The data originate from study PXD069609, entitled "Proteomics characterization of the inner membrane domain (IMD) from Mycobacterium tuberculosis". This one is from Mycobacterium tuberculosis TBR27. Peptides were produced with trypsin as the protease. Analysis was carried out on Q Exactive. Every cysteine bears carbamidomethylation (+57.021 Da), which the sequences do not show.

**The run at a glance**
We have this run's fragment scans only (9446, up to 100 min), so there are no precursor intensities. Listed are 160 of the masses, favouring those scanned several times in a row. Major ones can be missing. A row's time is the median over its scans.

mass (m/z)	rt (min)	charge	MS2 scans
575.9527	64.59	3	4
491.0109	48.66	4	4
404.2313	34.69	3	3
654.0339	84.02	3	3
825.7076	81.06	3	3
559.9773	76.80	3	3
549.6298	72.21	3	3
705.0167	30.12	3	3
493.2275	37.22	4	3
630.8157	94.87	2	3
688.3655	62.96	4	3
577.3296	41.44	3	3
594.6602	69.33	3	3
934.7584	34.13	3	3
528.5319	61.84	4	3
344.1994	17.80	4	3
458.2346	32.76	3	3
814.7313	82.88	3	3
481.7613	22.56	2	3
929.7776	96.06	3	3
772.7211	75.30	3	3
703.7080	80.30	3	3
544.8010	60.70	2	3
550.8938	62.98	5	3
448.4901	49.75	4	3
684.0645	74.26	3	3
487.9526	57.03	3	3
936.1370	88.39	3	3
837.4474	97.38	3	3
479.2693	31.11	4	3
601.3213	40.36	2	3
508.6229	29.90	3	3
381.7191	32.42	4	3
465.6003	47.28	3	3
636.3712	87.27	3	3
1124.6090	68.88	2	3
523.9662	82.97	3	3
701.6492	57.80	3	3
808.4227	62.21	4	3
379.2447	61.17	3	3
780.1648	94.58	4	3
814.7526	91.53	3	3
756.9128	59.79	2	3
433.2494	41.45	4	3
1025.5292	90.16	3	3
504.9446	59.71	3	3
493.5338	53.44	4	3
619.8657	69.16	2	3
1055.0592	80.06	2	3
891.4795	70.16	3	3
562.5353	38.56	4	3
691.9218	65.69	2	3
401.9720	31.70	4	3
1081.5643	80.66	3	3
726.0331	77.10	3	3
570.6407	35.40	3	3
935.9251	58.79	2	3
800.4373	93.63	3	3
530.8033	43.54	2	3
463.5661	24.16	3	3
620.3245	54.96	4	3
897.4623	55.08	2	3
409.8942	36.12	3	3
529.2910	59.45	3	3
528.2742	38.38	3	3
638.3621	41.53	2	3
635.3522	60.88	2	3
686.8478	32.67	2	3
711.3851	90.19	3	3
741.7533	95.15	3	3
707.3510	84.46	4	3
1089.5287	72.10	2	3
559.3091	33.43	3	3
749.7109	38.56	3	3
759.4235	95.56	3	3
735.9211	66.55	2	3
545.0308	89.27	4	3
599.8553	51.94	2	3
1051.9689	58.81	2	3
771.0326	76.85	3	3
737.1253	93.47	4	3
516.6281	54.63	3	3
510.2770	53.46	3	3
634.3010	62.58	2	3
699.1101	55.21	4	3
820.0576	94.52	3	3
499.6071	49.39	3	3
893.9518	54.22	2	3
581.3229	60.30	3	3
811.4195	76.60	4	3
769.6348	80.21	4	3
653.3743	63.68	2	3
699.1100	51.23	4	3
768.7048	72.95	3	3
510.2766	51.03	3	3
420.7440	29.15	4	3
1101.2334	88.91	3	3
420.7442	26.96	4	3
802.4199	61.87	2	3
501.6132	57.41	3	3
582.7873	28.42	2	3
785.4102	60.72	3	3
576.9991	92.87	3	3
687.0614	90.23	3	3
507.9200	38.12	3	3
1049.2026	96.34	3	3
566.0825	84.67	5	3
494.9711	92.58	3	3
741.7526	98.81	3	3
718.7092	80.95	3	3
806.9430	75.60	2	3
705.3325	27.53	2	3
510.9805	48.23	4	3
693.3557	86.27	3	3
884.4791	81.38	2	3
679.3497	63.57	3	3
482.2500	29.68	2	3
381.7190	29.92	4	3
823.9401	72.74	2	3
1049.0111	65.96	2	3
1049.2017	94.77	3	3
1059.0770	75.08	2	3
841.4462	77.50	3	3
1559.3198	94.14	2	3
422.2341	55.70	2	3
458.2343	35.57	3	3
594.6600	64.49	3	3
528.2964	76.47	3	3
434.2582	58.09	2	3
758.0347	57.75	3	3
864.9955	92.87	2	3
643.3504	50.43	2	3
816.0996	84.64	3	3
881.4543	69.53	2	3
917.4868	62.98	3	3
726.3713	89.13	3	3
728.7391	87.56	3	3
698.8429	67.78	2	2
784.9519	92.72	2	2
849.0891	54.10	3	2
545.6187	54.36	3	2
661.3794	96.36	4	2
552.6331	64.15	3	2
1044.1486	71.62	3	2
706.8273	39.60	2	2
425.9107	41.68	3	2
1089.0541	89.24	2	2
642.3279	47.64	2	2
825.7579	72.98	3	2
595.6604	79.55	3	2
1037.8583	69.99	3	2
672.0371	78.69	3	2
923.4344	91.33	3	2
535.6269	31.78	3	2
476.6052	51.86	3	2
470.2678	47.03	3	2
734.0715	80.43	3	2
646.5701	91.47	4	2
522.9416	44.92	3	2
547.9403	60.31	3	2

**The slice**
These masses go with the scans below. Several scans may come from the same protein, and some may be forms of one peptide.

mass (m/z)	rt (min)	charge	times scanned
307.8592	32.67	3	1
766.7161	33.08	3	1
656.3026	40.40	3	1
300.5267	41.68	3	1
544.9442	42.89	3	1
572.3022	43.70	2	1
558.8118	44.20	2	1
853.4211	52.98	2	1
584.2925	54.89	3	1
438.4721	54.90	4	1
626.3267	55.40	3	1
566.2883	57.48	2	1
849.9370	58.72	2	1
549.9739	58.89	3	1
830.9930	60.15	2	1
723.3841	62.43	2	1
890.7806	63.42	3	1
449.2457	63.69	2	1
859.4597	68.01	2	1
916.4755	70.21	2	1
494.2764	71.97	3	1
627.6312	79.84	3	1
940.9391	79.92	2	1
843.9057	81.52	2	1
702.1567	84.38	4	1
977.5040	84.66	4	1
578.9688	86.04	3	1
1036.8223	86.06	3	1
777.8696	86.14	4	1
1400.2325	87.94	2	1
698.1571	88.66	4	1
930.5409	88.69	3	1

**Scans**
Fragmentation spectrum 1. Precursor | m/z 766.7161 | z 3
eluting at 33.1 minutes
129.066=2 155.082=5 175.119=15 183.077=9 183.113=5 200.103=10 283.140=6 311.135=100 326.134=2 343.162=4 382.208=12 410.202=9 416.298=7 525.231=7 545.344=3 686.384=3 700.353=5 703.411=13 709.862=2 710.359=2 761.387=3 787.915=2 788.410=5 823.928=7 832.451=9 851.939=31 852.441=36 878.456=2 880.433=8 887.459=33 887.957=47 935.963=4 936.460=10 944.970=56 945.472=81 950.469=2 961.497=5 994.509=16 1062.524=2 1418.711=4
Marked peaks: AG internal 129.07, a2 155.08, y1 175.12, b2 183.08, AQ internal 200.10, a3 283.14, b3 311.14, QVD internal 343.16, a4 382.21, b4 410.20, y3 416.30, b5 525.23, y4 545.34, y6-17 686.38, y6 703.41, y13^2 709.86, y13^2 iso1 710.36, y14^2 787.92, y7 832.45, y16^2 851.94, a9 852.44, y17-18^2 878.46, b9 880.43, y17^2 887.46, y17^2 iso1 887.96, y18-18^2 935.96, y18-17^2 936.46, y18^2 944.97, y18^2 iso1 945.47, y8 961.50, y19^2 994.51, y13 1418.71
Proposed peptides: {"[Gln->pyro-Glu]-QAQVDAGARPGTTTEESAEIKR": "toss-up", "[Gln->pyro-Glu]-QAQVDAGARPGTTTEESAELKR": "toss-up"}
From: Insertion element IS986 uncharacterized 6.6 kDa protein (P19772) (or a close relative)

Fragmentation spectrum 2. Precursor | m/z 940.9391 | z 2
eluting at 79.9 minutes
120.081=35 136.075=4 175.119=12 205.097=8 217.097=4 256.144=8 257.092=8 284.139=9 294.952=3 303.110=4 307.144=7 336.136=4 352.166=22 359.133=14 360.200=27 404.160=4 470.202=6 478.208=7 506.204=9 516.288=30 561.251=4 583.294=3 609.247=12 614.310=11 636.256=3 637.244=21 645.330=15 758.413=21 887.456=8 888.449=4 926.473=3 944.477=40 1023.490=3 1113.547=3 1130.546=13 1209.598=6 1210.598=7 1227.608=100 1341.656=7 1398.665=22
Marked peaks: imm F 120.08, y1 175.12, b2 205.10, PW-28 internal 256.14, PW internal 284.14, MGN internal 303.11, GFM internal 336.14, b3 352.17, y3 360.20, PWGE internal 470.20, y5 516.29, PWGEL internal 583.29, y11^2 614.31, b6-18 636.26, b6-17 637.24, y6 645.33, y7 758.41, y8 887.46, y8 iso1 888.45, y9-18 926.47, y9 944.48, y10-17 1113.55, y10 1130.55, y11-18 1209.60, y11-17 1210.60, y11 1227.61, y12 1341.66, y13 1398.67
Proposed peptides: {"FGFMGNPWGELEGVANR": "near certain"}
From: Glycine--tRNA ligase (glyQS, P9WFV7)

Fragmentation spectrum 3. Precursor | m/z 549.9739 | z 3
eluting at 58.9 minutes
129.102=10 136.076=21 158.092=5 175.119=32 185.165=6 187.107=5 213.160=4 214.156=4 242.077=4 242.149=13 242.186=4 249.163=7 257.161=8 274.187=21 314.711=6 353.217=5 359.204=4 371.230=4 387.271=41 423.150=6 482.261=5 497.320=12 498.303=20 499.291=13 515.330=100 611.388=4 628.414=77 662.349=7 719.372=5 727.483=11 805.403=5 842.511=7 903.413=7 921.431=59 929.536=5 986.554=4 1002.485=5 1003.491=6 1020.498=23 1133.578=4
Marked peaks: imm Y 136.08, y1-17 158.09, y1 175.12, VL-28 internal 185.17, VL internal 213.16, LQ-28 internal 214.16, LQ internal 242.15, b2 242.19, y2-17 257.16, y2 274.19, y5^2 314.71, b3-18 353.22, b3 371.23, y3 387.27, YGSD internal 423.15, b4-17 482.26, y4-18 497.32, y4-17 498.30, b4 499.29, y4 515.33, y5-17 611.39, y5 628.41, b5 662.35, b6 719.37, y6 727.48, y7 842.51, b8-18 903.41, b8 921.43, y8 929.54, y9 986.55, b9-18 1002.49, b9-18 iso1 1003.49, b9 1020.50, b10 1133.58
Proposed peptides: {"KLEQYGSDVLQLVR": "near certain"}
From: ATP-dependent DNA helicase UvrD2 (uvrD2, P9WMP9)

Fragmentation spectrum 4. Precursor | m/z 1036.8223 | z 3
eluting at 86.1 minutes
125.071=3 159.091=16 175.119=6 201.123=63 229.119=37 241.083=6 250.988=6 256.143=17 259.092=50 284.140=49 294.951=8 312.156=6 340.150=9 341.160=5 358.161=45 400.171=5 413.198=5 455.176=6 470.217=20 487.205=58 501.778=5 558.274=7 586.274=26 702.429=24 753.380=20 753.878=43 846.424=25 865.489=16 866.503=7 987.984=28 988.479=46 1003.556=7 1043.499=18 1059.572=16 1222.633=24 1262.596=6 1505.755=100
Marked peaks: imm W 159.09, y1 175.12, a2 201.12, b2 229.12, EE-18 internal 241.08, PW-28 internal 256.14, EE internal 259.09, PW internal 284.14, b3-18 340.15, b3 358.16, PWW internal 470.22, b4 487.21, y8^2 501.78, a5 558.27, b5 586.27, y6 702.43, y13^2 753.38, y14^2 846.42, y7 865.49, y7 iso1 866.50, y16^2 987.98, y16^2 iso1 988.48, y17-17^2 1043.50, y9 1059.57, y10 1222.63, y13 1505.76
Proposed peptides: {"DIEEVMTTSQPWWPADYGHYGPLFIR": "near certain"}
From: Catalase-peroxidase (katG, P9WIE5)

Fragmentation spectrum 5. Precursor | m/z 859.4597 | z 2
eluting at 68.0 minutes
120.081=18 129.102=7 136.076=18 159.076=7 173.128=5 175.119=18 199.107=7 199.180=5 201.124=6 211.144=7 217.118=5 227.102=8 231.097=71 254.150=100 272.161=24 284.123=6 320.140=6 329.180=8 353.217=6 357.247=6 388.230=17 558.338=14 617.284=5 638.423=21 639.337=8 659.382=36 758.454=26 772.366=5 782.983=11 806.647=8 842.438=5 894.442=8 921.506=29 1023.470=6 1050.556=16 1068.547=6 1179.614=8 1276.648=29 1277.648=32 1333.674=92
Marked peaks: imm Y 136.08, b2 159.08, SL-28 internal 173.13, y1 175.12, PE-28 internal 199.11, SL internal 201.12, PE internal 227.10, b3-18 254.15, b3 272.16, GPE internal 284.12, y4 388.23, y6 558.34, y7 659.38, y8 758.45, y9 921.51, y10 1050.56, y12 1276.65, y12 iso1 1277.65, y13 1333.67
Proposed peptides: {"ASLIGPEEYVTAVAAAR": "near certain"}
From: ATP-dependent DNA helicase UvrD2 (uvrD2, P9WMP9)

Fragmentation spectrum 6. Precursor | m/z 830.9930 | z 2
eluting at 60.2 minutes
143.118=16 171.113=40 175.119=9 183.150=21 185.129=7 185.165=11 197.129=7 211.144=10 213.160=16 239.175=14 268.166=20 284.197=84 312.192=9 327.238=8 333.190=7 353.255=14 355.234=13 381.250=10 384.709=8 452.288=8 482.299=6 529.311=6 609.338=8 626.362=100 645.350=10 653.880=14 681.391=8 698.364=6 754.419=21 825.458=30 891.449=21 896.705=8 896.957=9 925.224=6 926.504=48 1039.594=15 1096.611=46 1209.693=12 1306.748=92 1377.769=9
Marked peaks: a2 143.12, b2 171.11, y1 175.12, PL-28 internal 183.15, LA internal 185.13, VL-28 internal 185.17, PV internal 197.13, PL internal 211.14, VL internal 213.16, PLG internal 268.17, b3 284.20, a4 327.24, y3 333.19, b4 355.23, VLAP internal 381.25, b5 452.29, PLGLT internal 482.30, y5 529.31, y6-17 609.34, y6 626.36, y13^2 653.88, y7 754.42, y8 825.46, y9 926.50, y10 1039.59, y11 1096.61, y12 1209.69, y13 1306.75
Proposed peptides: {"AVLAPLGLTAQPPVGTR": "near certain"}
From: ATP-dependent DNA helicase UvrD2 (uvrD2, P9WMP9)

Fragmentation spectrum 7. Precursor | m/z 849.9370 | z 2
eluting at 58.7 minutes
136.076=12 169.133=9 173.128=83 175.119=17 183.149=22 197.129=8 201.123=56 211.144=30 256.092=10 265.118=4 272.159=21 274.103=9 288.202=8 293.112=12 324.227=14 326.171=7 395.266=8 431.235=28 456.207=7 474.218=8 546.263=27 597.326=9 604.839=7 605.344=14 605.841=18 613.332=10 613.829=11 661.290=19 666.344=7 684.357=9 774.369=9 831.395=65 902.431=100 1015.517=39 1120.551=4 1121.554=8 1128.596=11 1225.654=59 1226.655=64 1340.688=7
Marked peaks: a2 173.13, y1 175.12, PL-28 internal 183.15, b2 201.12, PL internal 211.14, ASD-18 internal 256.09, b3 272.16, ASD internal 274.10, PLI internal 324.23, DPL internal 326.17, PLIA internal 395.27, y3 431.24, b5-18 456.21, b5 474.22, y4 546.26, y11^2 613.33, y11^2 iso1 613.83, y5 661.29, b7-18 666.34, b7 684.36, y6 774.37, y7 831.40, y8 902.43, y9 1015.52, y10 1128.60, y11 1225.65, y11 iso1 1226.66, y12 1340.69
Proposed peptides: {"SIASDPLIAGLDDQQR": "near certain"}
From: ATP-dependent DNA helicase UvrD2 (uvrD2, P9WMP9)

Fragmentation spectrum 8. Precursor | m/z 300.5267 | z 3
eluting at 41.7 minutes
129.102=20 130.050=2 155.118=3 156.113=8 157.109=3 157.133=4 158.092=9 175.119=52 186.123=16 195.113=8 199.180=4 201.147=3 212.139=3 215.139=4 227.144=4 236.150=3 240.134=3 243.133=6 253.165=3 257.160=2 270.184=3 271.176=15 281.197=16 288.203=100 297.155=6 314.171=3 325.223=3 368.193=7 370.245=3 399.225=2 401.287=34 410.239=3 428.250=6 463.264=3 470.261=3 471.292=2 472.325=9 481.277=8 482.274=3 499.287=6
Marked peaks: y1-18 157.11, y1-17 158.09, y1 175.12, y3^2 201.15, y5^3 215.14, b2-17 240.13, LE internal 243.13, b2 257.16, y2-17 271.18, y2 288.20, b3 370.25, y3 401.29, a4 471.29, b4-18 481.28, b4-18 iso1 482.27, b4 499.29
Proposed peptides: {"QKLELLR": "very likely", "GKLEALLR": "long shot"}
From: Conserved membrane protein of uncharacterized function (ERS007703_00863, A0A0U0QPP7)

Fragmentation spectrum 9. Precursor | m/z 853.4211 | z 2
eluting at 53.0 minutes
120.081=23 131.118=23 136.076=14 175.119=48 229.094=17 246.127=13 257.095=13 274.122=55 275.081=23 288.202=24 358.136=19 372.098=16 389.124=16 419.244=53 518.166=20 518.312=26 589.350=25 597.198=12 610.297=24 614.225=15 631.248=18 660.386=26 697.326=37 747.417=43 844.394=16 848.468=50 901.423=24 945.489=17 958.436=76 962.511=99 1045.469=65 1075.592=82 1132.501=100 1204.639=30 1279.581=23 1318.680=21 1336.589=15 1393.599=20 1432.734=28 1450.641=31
Marked peaks: y1 175.12, NN internal 229.09, a2 246.13, b2 274.12, CN internal 275.08, y2 288.20, NNE internal 358.14, CNN internal 389.12, y3 419.24, CNNE internal 518.17, y4 518.31, y5 589.35, b5-17 614.23, b5 631.25, y6 660.39, y7 747.42, y8 848.47, y9-17 945.49, y9 962.51, y10 1075.59, y11 1204.64, y12 1318.68, y13 1432.73
Proposed peptides: {"ICNNELNTSAAVMLR": "near certain"}
From: ATP-dependent DNA helicase UvrD2 (uvrD2, P9WMP9)

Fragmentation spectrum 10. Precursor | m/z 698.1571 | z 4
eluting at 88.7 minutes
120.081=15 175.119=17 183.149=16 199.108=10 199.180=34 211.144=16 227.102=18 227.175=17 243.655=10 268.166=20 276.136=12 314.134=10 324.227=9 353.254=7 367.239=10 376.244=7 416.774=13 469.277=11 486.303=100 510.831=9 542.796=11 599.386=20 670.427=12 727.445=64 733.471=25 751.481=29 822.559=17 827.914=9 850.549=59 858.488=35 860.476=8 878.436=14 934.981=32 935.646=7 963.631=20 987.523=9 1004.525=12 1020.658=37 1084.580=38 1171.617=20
Marked peaks: imm F 120.08, y1 175.12, PL-28 internal 183.15, PT internal 199.11, a2 199.18, PL internal 211.14, PE internal 227.10, b2 227.18, y4^2 243.66, PVA internal 268.17, FQ internal 276.14, SPE internal 314.13, PLL internal 324.23, b7-18^2 367.24, b7^2 376.24, b8-18^2 416.77, y4-17 469.28, y4 486.30, b10^2 510.83, y10^2 542.80, y5 599.39, y6 670.43, y7 727.45, b7-18 733.47, b7 751.48, a8 822.56, b8 850.55, y8 858.49, a9 935.65, b9 963.63, y9 987.52, b10 1020.66, y10 1084.58, y11 1171.62
Proposed peptides: {"LIRPVATVLGPLLFQSPEMGALPTLR": "near certain"}
From: Bile acid 7-dehydroxylase 2 (fabG_2, A0A045H6E8)

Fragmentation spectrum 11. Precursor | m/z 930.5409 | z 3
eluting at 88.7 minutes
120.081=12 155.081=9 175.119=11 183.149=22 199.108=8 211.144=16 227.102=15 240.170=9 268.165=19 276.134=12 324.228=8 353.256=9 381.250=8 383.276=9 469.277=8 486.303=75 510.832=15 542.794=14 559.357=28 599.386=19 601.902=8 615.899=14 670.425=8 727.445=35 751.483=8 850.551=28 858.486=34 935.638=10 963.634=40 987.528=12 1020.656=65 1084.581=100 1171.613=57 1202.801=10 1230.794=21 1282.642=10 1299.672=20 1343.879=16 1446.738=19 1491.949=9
Same neutral mass as scan 10, in a different charge state and at about the same time. Shared peaks include that scan's y5, y6, y7, y8, y9, y10, y10^2 and y11.
Marked peaks: imm F 120.08, GP internal 155.08, y1 175.12, PL-28 internal 183.15, PT internal 199.11, PL internal 211.14, PE internal 227.10, PVA internal 268.17, FQ internal 276.13, PLL internal 324.23, LGPL internal 381.25, b3 383.28, y4-17 469.28, y4 486.30, b10^2 510.83, y10^2 542.79, b11^2 559.36, y5 599.39, b12^2 615.90, y6 670.43, y7 727.45, b7 751.48, b8 850.55, y8 858.49, a9 935.64, b9 963.63, y9 987.53, b10 1020.66, y10 1084.58, y11 1171.61, a12 1202.80, b12 1230.79, y12-17 1282.64, y12 1299.67, b13 1343.88, y13 1446.74
Proposed peptides: {"LIRPVATVLGPLLFQSPEMGALPTLR": "near certain"}
From: Bile acid 7-dehydroxylase 2 (fabG_2, A0A045H6E8)

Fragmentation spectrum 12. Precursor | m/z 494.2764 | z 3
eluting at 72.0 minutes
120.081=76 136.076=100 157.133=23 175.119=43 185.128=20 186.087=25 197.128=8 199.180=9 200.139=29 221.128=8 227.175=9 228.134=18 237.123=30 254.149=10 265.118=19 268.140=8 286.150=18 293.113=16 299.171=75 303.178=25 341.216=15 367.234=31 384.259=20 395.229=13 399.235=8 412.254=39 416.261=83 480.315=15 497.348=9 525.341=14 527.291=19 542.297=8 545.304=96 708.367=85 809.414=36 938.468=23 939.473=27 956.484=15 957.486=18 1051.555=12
Marked peaks: imm F 120.08, imm Y 136.08, a2 157.13, y1 175.12, b2 185.13, AN internal 186.09, LL-28 internal 199.18, NL-28 internal 200.14, LL internal 227.18, NL internal 228.13, TY-28 internal 237.12, TY internal 265.12, y2-17 286.15, YE internal 293.11, b3 299.17, y2 303.18, NLL internal 341.22, a4 384.26, b4-17 395.23, y3-17 399.24, b4 412.25, y3 416.26, a5 497.35, b5 525.34, y4-18 527.29, y4 545.30, y5 708.37, y6 809.41, y7-18 938.47, y7-18 iso1 939.47, y7 956.48, y7 iso1 957.49, y8-18 1051.56
Proposed peptides: {"LANLLFTYELQR": "near certain"}
From: Bile acid 7-dehydroxylase 2 (fabG_2, A0A045H6E8)

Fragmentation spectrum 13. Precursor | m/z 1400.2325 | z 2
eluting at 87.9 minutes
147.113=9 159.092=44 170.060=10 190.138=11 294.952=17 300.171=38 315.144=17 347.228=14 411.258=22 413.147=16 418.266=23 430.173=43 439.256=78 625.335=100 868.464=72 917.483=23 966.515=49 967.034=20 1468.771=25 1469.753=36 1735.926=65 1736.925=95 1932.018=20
Marked peaks: y1 147.11, imm W 159.09, LW internal 300.17, WQ internal 315.14, y3 347.23, a4 411.26, y4 418.27, WQD internal 430.17, b4 439.26, b5 625.34, y17^2 868.46, y9 917.48, y19^2 966.52, y14 1468.77, y14 iso1 1469.75, y17 1735.93, y17 iso1 1736.93, y19 1932.02
Proposed peptides: {"[Gln->pyro-Glu]-QTLLWQDPVPAVSHDLVGEAEIASLK": "very likely"}
From: Catalase-peroxidase (katG, P9WIE5)

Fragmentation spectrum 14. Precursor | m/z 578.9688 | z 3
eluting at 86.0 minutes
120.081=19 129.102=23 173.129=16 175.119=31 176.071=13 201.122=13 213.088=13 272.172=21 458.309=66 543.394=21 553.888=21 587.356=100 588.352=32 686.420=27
Marked peaks: TV-28 internal 173.13, y1 175.12, TV internal 201.12, b2-18 213.09, y4 458.31, y5 587.36, y5 iso1 588.35, y6 686.42
Proposed peptides: {"ETSSTKQDATVEVAIR": "very likely"}
From: Large ribosomal subunit protein uL1 (rplA, P9WHC7)

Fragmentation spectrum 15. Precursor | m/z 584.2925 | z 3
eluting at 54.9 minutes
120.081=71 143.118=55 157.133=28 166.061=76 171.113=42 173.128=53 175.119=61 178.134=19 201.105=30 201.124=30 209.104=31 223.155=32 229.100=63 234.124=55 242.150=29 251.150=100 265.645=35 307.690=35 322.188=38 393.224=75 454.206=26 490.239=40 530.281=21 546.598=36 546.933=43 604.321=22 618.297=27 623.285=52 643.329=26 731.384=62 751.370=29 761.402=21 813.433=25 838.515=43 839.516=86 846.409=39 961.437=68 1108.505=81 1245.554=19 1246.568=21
Marked peaks: imm F 120.08, y1 175.12, HA internal 209.10, a2 223.16, LQ internal 242.15, b2 251.15, b3 322.19, b4 393.22, y3 490.24, y13^3 546.60, y13^3 iso1 546.93, y4 618.30, y9^2 623.29, y5 731.38, y6 846.41, y7 961.44, y8 1108.51, y9 1245.55, y9 iso1 1246.57
Proposed peptides: {"IHAAIHFDDLQWER": "near certain"}
From: Bile acid 7-dehydroxylase 2 (fabG_2, A0A045H6E8)

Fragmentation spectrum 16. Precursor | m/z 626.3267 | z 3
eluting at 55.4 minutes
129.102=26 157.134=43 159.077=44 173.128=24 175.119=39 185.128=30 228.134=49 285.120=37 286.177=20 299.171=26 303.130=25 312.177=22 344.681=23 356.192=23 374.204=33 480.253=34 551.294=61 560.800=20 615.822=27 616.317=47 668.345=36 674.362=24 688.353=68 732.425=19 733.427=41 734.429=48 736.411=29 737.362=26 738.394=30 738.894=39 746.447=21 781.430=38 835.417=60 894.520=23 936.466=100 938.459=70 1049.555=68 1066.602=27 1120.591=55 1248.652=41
Marked peaks: AL-28 internal 157.13, b2 159.08, y1 175.12, AL internal 185.13, VQ internal 228.13, b4-18 285.12, ALT internal 286.18, AVQ internal 299.17, b4 303.13, y6^2 344.68, GAVQ internal 356.19, y4 480.25, y5 551.29, y10^2 560.80, y11-18^2 615.82, y11-17^2 616.32, y12^2 674.36, y6 688.35, y14^2 738.39, y14^2 iso1 738.89, y7 835.42, y8 936.47, y9 1049.56, y10 1120.59, y11 1248.65
Proposed peptides: {"TGSGVGAVQALTFHAAAYR": "near certain"}
From: ATP-dependent DNA helicase UvrD2 (uvrD2, P9WMP9)

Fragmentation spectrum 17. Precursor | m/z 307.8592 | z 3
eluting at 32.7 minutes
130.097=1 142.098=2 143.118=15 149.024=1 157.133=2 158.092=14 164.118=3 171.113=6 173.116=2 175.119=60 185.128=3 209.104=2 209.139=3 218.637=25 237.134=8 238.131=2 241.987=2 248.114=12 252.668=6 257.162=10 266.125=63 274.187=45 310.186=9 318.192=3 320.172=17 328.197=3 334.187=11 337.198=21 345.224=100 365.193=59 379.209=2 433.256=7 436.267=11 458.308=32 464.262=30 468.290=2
Marked peaks: AV-28 internal 143.12, LA-28 internal 157.13, y1-17 158.09, AV internal 171.11, y3^2 173.12, y1 175.12, LA internal 185.13, AH internal 209.10, HV-28 internal 209.14, HV internal 237.13, a3 238.13, b3-18 248.11, y2-17 257.16, b3 266.13, y2 274.19, y3-17 328.20, a4 337.20, y3 345.22, b4 365.19, a5 436.27, y4 458.31, b5 464.26
Proposed peptides: {"GAHVVLAVR": "near certain"}
From: Bile acid 7-dehydroxylase 2 (fabG_2, A0A045H6E8)

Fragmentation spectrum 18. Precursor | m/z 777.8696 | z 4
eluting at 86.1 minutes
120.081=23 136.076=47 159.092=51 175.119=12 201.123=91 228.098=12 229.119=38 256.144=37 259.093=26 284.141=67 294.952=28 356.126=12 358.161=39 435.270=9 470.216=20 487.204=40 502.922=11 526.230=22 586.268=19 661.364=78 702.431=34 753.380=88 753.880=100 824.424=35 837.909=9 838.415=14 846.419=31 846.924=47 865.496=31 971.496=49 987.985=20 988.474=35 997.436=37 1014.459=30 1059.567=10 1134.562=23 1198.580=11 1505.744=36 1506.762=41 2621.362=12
The same neutral mass as scan 4, at another charge and at about the same time. The peaks in common include that scan's y1, y6, y7, y9, y13, y13^2, y14^2 and y16^2.
Marked peaks: imm F 120.08, imm Y 136.08, imm W 159.09, y1 175.12, a2 201.12, b2 229.12, PW-28 internal 256.14, EE internal 259.09, PW internal 284.14, b3 358.16, y3 435.27, PWW internal 470.22, b4 487.20, b5 586.27, y6 702.43, y13^2 753.38, y13^2 iso1 753.88, y14-17^2 837.91, y14-17^2 iso1 838.42, y14^2 846.42, y14^2 iso1 846.92, y7 865.50, y16^2 987.99, y16^2 iso1 988.47, y9 1059.57, y13 1505.74, y13 iso1 1506.76
Proposed peptides: {"DIEEVMTTSQPWWPADYGHYGPLFIR": "very likely"}
From: Catalase-peroxidase (katG, P9WIE5)

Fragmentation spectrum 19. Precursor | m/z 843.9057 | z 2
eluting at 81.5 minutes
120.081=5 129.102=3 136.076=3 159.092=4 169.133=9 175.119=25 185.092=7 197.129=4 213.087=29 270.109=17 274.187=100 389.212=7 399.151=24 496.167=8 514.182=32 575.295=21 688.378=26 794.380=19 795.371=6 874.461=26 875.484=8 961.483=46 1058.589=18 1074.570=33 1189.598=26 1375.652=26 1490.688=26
Marked peaks: imm W 159.09, a2 169.13, y1 175.12, PD-28 internal 185.09, b2 197.13, PD internal 213.09, PDG internal 270.11, y2 274.19, y3 389.21, PDGE internal 399.15, PDGED internal 514.18, y4 575.30, y5 688.38, y13^2 794.38, y6 874.46, y7 961.48, y8 1074.57, y9 1189.60, y11 1375.65, y12 1490.69
Proposed peptides: {"VPDGEDLSWLWDVR": "near certain"}
From: Lipid II isoglutaminyl synthase (glutamine-hydrolyzing) subunit MurT (murT, A0A045H6K1)

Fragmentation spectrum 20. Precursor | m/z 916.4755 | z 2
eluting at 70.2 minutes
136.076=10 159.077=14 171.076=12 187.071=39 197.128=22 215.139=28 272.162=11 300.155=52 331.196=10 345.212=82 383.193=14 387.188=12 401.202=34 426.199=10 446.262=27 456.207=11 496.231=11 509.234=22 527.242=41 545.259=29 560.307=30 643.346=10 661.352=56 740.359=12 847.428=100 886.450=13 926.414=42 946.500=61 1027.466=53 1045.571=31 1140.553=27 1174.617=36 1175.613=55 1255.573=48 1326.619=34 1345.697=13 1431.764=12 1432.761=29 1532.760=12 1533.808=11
Marked peaks: a2 159.08, b2 187.07, IT-18 internal 197.13, IT internal 215.14, a3 272.16, b3 300.16, y3 345.21, b4-18 383.19, SGIE internal 387.19, b4 401.20, y4 446.26, b6-18 527.24, b6 545.26, y5 560.31, y6-18 643.35, y6 661.35, y7 847.43, b9 886.45, y8 946.50, y9 1045.57, y10 1174.62, y13 1431.76
Proposed peptides: {"DAITSGIEVVWTNTPTK": "near certain"}
From: Catalase-peroxidase (katG, P9WIE5)

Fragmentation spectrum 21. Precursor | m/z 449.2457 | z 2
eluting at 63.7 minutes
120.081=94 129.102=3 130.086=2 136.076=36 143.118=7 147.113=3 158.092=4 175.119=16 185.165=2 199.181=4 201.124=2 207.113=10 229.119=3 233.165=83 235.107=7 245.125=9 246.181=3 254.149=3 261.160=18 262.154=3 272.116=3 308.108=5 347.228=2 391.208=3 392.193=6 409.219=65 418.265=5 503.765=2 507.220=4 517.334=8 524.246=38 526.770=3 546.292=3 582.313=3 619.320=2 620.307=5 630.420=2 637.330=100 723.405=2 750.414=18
Marked peaks: imm F 120.08, y1-17 158.09, y1 175.12, LD-28 internal 201.12, FS-28 internal 207.11, LD internal 229.12, a2 233.17, FS internal 235.11, y2-17 245.13, b2 261.16, y2 262.15, y3-18 391.21, y3-17 392.19, y3 409.22, y4-17 507.22, y4 524.25, y5-18 619.32, y5-17 620.31, y5 637.33, y6 750.41
Proposed peptides: {"FLLDFSR": "near certain"}
From: ATP-dependent DNA helicase UvrD2 (uvrD2, P9WMP9)

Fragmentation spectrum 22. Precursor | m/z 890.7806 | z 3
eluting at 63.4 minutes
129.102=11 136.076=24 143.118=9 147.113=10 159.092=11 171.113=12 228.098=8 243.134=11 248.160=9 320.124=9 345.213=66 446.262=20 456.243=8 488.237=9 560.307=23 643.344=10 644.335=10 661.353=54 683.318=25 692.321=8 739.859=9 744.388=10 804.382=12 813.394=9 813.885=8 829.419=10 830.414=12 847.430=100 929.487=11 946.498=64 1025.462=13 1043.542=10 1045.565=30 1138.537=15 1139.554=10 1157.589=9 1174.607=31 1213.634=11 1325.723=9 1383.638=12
Relative to scan 20, this peptide measures about 838.38 Da heavier. Shared peaks include scan 20's y3, y4, y5, y6, y7, y8, y9 and y10. Shifted by that mass: that scan's b2 to 1025.46 (b11 here), b3 to 1138.54 (b12 here), b6 to 1383.64 (b15 here).
Marked peaks: y1-18 129.10, imm Y 136.08, GI-28 internal 143.12, y1 147.11, imm W 159.09, GI internal 171.11, IE internal 243.13, y2 248.16, b3-18 320.12, y3 345.21, y4 446.26, y5 560.31, y6-18 643.34, y6 661.35, b15-18^2 683.32, b15^2 692.32, b16-18^2 739.86, b17-18^2 804.38, y7-18 829.42, y7 847.43, y8 946.50, b11 1025.46, y9 1045.57, b12 1138.54, b12 iso1 1139.55, y10-17 1157.59, y10 1174.61, b15 1383.64
Proposed peptides: {"SSYGTGTGKDAITSGIEVVWTNTPTK": "near certain"}
From: Catalase-peroxidase (katG, P9WIE5)

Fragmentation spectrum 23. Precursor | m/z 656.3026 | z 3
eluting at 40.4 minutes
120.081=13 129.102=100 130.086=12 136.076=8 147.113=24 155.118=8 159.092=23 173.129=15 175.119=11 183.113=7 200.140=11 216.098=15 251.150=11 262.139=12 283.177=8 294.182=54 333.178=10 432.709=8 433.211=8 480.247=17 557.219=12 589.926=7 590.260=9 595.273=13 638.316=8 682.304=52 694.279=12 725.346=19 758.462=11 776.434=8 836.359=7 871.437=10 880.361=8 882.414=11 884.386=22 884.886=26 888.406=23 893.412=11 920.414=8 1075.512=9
Marked peaks: imm F 120.08, y1-18 129.10, y1-17 130.09, imm Y 136.08, y1 147.11, imm W 159.09, b2-17 183.11, b2 200.14, y2 294.18, y4 480.25, PSQED internal 557.22, y15^3 589.93, y15^3 iso1 590.26, y6 638.32, PSQEDH internal 694.28, y7 725.35, y15^2 884.39, y15^2 iso1 884.89, y8 888.41, b8 893.41
Proposed peptides: {"KAPSQEDHWYSTGADFK": "near certain"}
From: Lipid II isoglutaminyl synthase (glutamine-hydrolyzing) subunit MurT (murT, A0A045H6K1)

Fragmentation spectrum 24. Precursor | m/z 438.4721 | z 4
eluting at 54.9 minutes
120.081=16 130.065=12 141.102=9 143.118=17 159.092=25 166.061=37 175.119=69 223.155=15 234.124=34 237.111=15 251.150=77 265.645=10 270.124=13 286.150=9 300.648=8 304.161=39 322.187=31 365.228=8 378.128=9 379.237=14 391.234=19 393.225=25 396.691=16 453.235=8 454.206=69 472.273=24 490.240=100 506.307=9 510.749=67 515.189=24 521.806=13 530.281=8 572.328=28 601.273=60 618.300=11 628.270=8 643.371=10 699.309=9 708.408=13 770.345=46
The same neutral mass as scan 15, at another charge and at about the same time. Shared peaks include scan 15's b2, b3, b4, y1, y3 and y4.
Marked peaks: imm F 120.08, imm W 159.09, y1 175.12, a2 223.16, y3-17^2 237.11, b2 251.15, y2-18 286.15, y4-18^2 300.65, y2 304.16, b3 322.19, a4 365.23, FDD internal 378.13, b4 393.23, b8^2 453.24, y3 490.24, b5 506.31, b9^2 510.75, HFDD internal 515.19, y4-17 601.27, y4 618.30, b6 643.37
Proposed peptides: {"IHAAIHFDDLQWER": "near certain"}
From: Bile acid 7-dehydroxylase 2 (fabG_2, A0A045H6E8)

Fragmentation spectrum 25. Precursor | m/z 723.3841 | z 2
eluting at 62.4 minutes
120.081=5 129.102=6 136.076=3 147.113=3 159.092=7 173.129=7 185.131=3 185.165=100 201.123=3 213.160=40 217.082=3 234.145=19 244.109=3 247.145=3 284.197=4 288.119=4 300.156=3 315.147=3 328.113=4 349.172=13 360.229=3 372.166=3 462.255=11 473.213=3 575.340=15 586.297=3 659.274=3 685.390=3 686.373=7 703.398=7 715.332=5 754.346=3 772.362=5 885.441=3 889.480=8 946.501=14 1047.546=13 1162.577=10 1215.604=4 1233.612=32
Marked peaks: y1-18 129.10, y1 147.11, imm W 159.09, IA internal 185.13, a2 185.17, b2 213.16, DT internal 217.08, y2 234.15, GW internal 244.11, b3 284.20, ADT internal 288.12, IAD internal 300.16, WQ internal 315.15, y3 349.17, GWQ internal 372.17, y4 462.26, TGWQ internal 473.21, y5 575.34, y6-18 685.39, y6-17 686.37, y6 703.40, y7 889.48, y8 946.50, y9 1047.55, y10 1162.58, y11-18 1215.60, y11 1233.61
Proposed peptides: {"VIADTGWQLLDSK": "near certain"}
From: ATP-dependent DNA helicase UvrD2 (uvrD2, P9WMP9)

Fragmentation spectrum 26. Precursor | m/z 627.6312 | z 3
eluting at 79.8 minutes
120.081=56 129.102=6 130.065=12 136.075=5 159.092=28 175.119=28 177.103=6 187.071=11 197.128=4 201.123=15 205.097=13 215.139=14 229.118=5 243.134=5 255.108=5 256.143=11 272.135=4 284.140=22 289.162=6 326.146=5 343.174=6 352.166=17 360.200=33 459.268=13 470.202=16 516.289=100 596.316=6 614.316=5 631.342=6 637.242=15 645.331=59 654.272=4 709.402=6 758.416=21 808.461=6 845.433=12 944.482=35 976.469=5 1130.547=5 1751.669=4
The same neutral mass as scan 2, at another charge and at about the same time. The peaks in common include scan 2's y1, y3, y5, y6, y7, y9, y10 and y11^2.
Marked peaks: imm F 120.08, imm W 159.09, y1 175.12, a2 177.10, GE internal 187.07, b2 205.10, EL-28 internal 215.14, EL internal 243.13, PW-28 internal 256.14, y2-17 272.14, PW internal 284.14, y2 289.16, y3-17 343.17, b3 352.17, y3 360.20, y4 459.27, PWGE internal 470.20, y5 516.29, y11^2 614.32, b6-17 637.24, y6 645.33, b6 654.27, y7 758.42, y9 944.48, y10 1130.55
Proposed peptides: {"FGFMGNPWGELEGVANR": "near certain"}
From: Glycine--tRNA ligase (glyQS, P9WFV7)

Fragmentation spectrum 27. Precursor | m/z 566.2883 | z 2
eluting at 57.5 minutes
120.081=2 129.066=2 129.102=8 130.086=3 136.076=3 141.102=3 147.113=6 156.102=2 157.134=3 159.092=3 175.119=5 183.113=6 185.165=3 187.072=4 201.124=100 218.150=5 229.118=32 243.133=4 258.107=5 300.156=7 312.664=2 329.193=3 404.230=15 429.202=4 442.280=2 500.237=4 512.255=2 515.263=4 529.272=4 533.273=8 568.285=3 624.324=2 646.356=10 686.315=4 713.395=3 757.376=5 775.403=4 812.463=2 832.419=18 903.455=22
Marked peaks: AG internal 129.07, y1-18 129.10, y1-17 130.09, y1 147.11, imm W 159.09, GE internal 187.07, a2 201.12, y2 218.15, b2 229.12, EI internal 243.13, AGE internal 258.11, b3 300.16, y3 404.23, GEIE internal 429.20, y4-18 515.26, y4 533.27, y5 646.36, y6 775.40, y7 832.42, y8 903.46
Proposed peptides: {"DLAGEIEWAK": "near certain"}
From: ATP-dependent DNA helicase UvrD2 (uvrD2, P9WMP9)

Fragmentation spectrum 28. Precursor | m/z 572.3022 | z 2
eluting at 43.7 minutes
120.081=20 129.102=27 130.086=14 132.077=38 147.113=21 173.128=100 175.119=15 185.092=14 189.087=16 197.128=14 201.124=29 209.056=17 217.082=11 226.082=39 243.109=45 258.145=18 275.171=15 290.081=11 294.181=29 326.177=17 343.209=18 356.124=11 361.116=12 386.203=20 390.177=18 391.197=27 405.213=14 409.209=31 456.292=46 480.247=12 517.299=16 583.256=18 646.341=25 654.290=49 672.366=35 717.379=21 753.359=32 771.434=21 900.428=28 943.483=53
Marked peaks: a2 173.13, y1 175.12, b2 201.12, b3 258.15, y3 343.21, y4 456.29, y6 672.37, y7 771.43, y9 943.48
Proposed peptides: {"SLGDVTDLPAR": "near certain"}
From: Antitermination protein NusB (J8J21_09215, A0ABD4Q3P5)

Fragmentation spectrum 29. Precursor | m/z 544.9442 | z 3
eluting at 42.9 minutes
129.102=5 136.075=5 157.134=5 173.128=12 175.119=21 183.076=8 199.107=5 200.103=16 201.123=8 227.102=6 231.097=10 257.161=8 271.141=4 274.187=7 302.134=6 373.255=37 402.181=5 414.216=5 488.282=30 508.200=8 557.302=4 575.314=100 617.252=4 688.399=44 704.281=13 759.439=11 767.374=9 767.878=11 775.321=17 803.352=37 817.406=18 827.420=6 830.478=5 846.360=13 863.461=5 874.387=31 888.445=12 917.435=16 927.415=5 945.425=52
Marked peaks: LS-28 internal 173.13, y1 175.12, LS internal 201.12, y2-17 257.16, y2 274.19, SDV internal 302.13, y3 373.26, b7^2 402.18, y4 488.28, y5-18 557.30, y5 575.31, y6 688.40, y7 759.44, y14^2 767.37, y14^2 iso1 767.88, b7 803.35, y8 830.48, b8 874.39, a9 917.44, b9-18 927.42, b9 945.43
Proposed peptides: {"VSERDTDAALSDVVR": "near certain"}
From: ATP-dependent DNA helicase UvrD2 (uvrD2, P9WMP9)

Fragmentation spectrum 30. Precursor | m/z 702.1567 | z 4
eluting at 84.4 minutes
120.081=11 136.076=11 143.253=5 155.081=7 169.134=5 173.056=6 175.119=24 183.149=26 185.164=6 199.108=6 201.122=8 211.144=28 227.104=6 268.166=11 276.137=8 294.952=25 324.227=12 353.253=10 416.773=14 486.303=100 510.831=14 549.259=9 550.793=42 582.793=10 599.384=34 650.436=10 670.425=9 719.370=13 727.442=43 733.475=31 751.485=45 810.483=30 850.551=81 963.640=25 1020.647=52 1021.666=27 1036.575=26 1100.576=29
Against scan 11, this peptide measures about 16.00 Da heavier. The peaks in common include scan 11's b9, b10, b10^2, y1, y4, y5, y6 and y7. Moved by the same mass, divided by the ion's charge: scan 11's y10 to 1100.58, y10^2 to 550.79.
Marked peaks: imm F 120.08, GP internal 155.08, y1 175.12, PL-28 internal 183.15, PT internal 199.11, TV internal 201.12, PL internal 211.14, PE internal 227.10, PVA internal 268.17, FQ internal 276.14, PLL internal 324.23, b8-18^2 416.77, y4 486.30, b10^2 510.83, y10^2 550.79, y5 599.38, b6 650.44, y6 670.43, y7 727.44, b7-18 733.48, b7 751.49, y8-64 810.48, b8 850.55, b9 963.64, b10 1020.65, b10 iso1 1021.67, y10-64 1036.58, y10 1100.58
Proposed peptides: {"LIRPVATVLGPLLFQSPEM[Oxidation]GALPTLR": "very likely"}
From: Bile acid 7-dehydroxylase 2 (fabG_2, A0A045H6E8)

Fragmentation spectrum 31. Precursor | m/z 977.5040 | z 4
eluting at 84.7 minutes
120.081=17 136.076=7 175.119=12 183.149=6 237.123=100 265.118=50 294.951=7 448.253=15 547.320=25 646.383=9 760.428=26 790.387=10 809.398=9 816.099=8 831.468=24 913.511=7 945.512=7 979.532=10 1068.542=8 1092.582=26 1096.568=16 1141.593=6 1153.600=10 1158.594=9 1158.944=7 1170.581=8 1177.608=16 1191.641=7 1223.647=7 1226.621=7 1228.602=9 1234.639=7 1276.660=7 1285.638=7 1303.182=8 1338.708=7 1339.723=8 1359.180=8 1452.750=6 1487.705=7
Marked peaks: imm F 120.08, imm Y 136.08, y1 175.12, a2 237.12, b2 265.12, y4 448.25, y5 547.32, y6 646.38, y7 760.43, y8 831.47, y10 1092.58, y11 1191.64, b22^2 1228.60, b12-18 1285.64, y12 1338.71, y12 iso1 1339.72
Proposed peptides: {"TYLGPIETEEGLHYLRPETAQGIFVNFANVVTTAR": "very likely"}
From: Glycine--tRNA ligase (glyQS, P9WFV7)

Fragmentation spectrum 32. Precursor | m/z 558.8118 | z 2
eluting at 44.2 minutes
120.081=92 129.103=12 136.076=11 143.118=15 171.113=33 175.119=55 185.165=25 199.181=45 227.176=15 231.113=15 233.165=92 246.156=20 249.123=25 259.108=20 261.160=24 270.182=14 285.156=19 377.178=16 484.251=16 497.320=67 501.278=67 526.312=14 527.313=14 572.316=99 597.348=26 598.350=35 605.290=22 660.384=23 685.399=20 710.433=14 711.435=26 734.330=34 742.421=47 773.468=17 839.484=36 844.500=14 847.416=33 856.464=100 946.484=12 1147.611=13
Marked peaks: imm F 120.08, GI-28 internal 143.12, GI internal 171.11, y1 175.12, a2 233.17, b2 261.16, LNG internal 285.16, y4-17 484.25, y4 501.28, y5 572.32, y6 685.40, y7 742.42, y8 856.46
Proposed peptides: {"FLNGIAPQTR": "near certain"}
From: ATP-dependent DNA helicase UvrD2 (uvrD2, P9WMP9)
Likely co-fragmented peptide: ILSGGVDSTALYPPKR, charge 3, m/z 558.65; its peaks: b2 227.18, y4 497.32, b6 527.31, y5 660.38, y6 773.47, y7 844.50, y10 1147.61

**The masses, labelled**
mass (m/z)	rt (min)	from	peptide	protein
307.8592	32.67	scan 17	GAHVVLAVR	Bile acid 7-dehydroxylase 2 (A0A045H6E8)
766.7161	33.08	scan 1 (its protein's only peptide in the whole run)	[Gln->pyro-Glu]-QAQVDAGARPGTTTEESAEIKR (I or L uncertain)	Insertion element IS986 uncharacterized 6.6 kDa protein (P19772) (or a close relative) (rests on one peptide)
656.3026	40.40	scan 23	KAPSQEDHWYSTGADFK	murT
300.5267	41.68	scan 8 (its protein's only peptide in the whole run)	QKLELLR	Conserved membrane protein of uncharacterized function (A0A0U0QPP7) (rests on one peptide)
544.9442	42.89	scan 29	VSERDTDAALSDVVR	uvrD2
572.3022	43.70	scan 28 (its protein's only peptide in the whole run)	SLGDVTDLPAR	Antitermination protein NusB (A0ABD4Q3P5) (rests on one peptide)
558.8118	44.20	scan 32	FLNGIAPQTR	uvrD2
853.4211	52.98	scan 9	ICNNELNTSAAVMLR	uvrD2
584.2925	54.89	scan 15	IHAAIHFDDLQWER	Bile acid 7-dehydroxylase 2 (A0A045H6E8)
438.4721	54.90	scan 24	IHAAIHFDDLQWER	Bile acid 7-dehydroxylase 2 (A0A045H6E8)
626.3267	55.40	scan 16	TGSGVGAVQALTFHAAAYR	uvrD2
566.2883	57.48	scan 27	DLAGEIEWAK	uvrD2
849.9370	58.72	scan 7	SIASDPLIAGLDDQQR	uvrD2
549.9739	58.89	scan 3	KLEQYGSDVLQLVR	uvrD2
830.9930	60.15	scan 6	AVLAPLGLTAQPPVGTR	uvrD2
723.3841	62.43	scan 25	VIADTGWQLLDSK	uvrD2
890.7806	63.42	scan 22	SSYGTGTGKDAITSGIEVVWTNTPTK	katG
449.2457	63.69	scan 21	FLLDFSR	uvrD2
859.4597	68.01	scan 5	ASLIGPEEYVTAVAAAR	uvrD2
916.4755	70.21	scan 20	DAITSGIEVVWTNTPTK	katG
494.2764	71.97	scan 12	LANLLFTYELQR	Bile acid 7-dehydroxylase 2 (A0A045H6E8)
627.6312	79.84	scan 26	FGFMGNPWGELEGVANR	glyQS
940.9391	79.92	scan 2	FGFMGNPWGELEGVANR	glyQS
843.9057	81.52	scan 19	VPDGEDLSWLWDVR	murT
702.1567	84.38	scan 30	LIRPVATVLGPLLFQSPEM[Oxidation]GALPTLR	Bile acid 7-dehydroxylase 2 (A0A045H6E8)
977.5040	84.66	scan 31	TYLGPIETEEGLHYLRPETAQGIFVNFANVVTTAR	glyQS
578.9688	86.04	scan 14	ETSSTKQDATVEVAIR	rplA
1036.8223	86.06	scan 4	DIEEVMTTSQPWWPADYGHYGPLFIR	katG
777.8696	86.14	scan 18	DIEEVMTTSQPWWPADYGHYGPLFIR	katG
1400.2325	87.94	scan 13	[Gln->pyro-Glu]-QTLLWQDPVPAVSHDLVGEAEIASLK	katG
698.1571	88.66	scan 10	LIRPVATVLGPLLFQSPEMGALPTLR	Bile acid 7-dehydroxylase 2 (A0A045H6E8)
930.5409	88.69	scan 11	LIRPVATVLGPLLFQSPEMGALPTLR	Bile acid 7-dehydroxylase 2 (A0A045H6E8)

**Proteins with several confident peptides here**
- Scans 2, 26 and 31: 2 peptides of Glycine--tRNA ligase (glyQS, P9WFV7). These scans cover residues 148-182 and 275-291 of its 463 residues.
- Scans 3, 5, 6, 7, 9, 16, 21, 25, 27, 29 and 32: 11 peptides of ATP-dependent DNA helicase UvrD2 (uvrD2, P9WMP9). These scans cover residues 2-17, 85-103, 112-124, 146-172, 278-284, 416-447, 576-585, 605-619 and 684-697 of its 700 residues.
- Scans 4, 13, 18, 20 and 22: 4 peptides of Catalase-peroxidase (katG, P9WIE5). These scans cover residues 79-104, 302-327 and 434-459 of its 740 residues.
- Scans 10, 11, 12, 15, 17, 24 and 30: 4 peptides of Bile acid 7-dehydroxylase 2 (fabG_2, A0A045H6E8). These scans cover residues 45-53, 162-175, 188-199 and 229-254 of its 311 residues.
- Scans 19 and 23: 2 peptides of Lipid II isoglutaminyl synthase (glutamine-hydrolyzing) subunit MurT (murT, A0A045H6K1). These scans cover residues 206-222 and 332-345 of its 413 residues.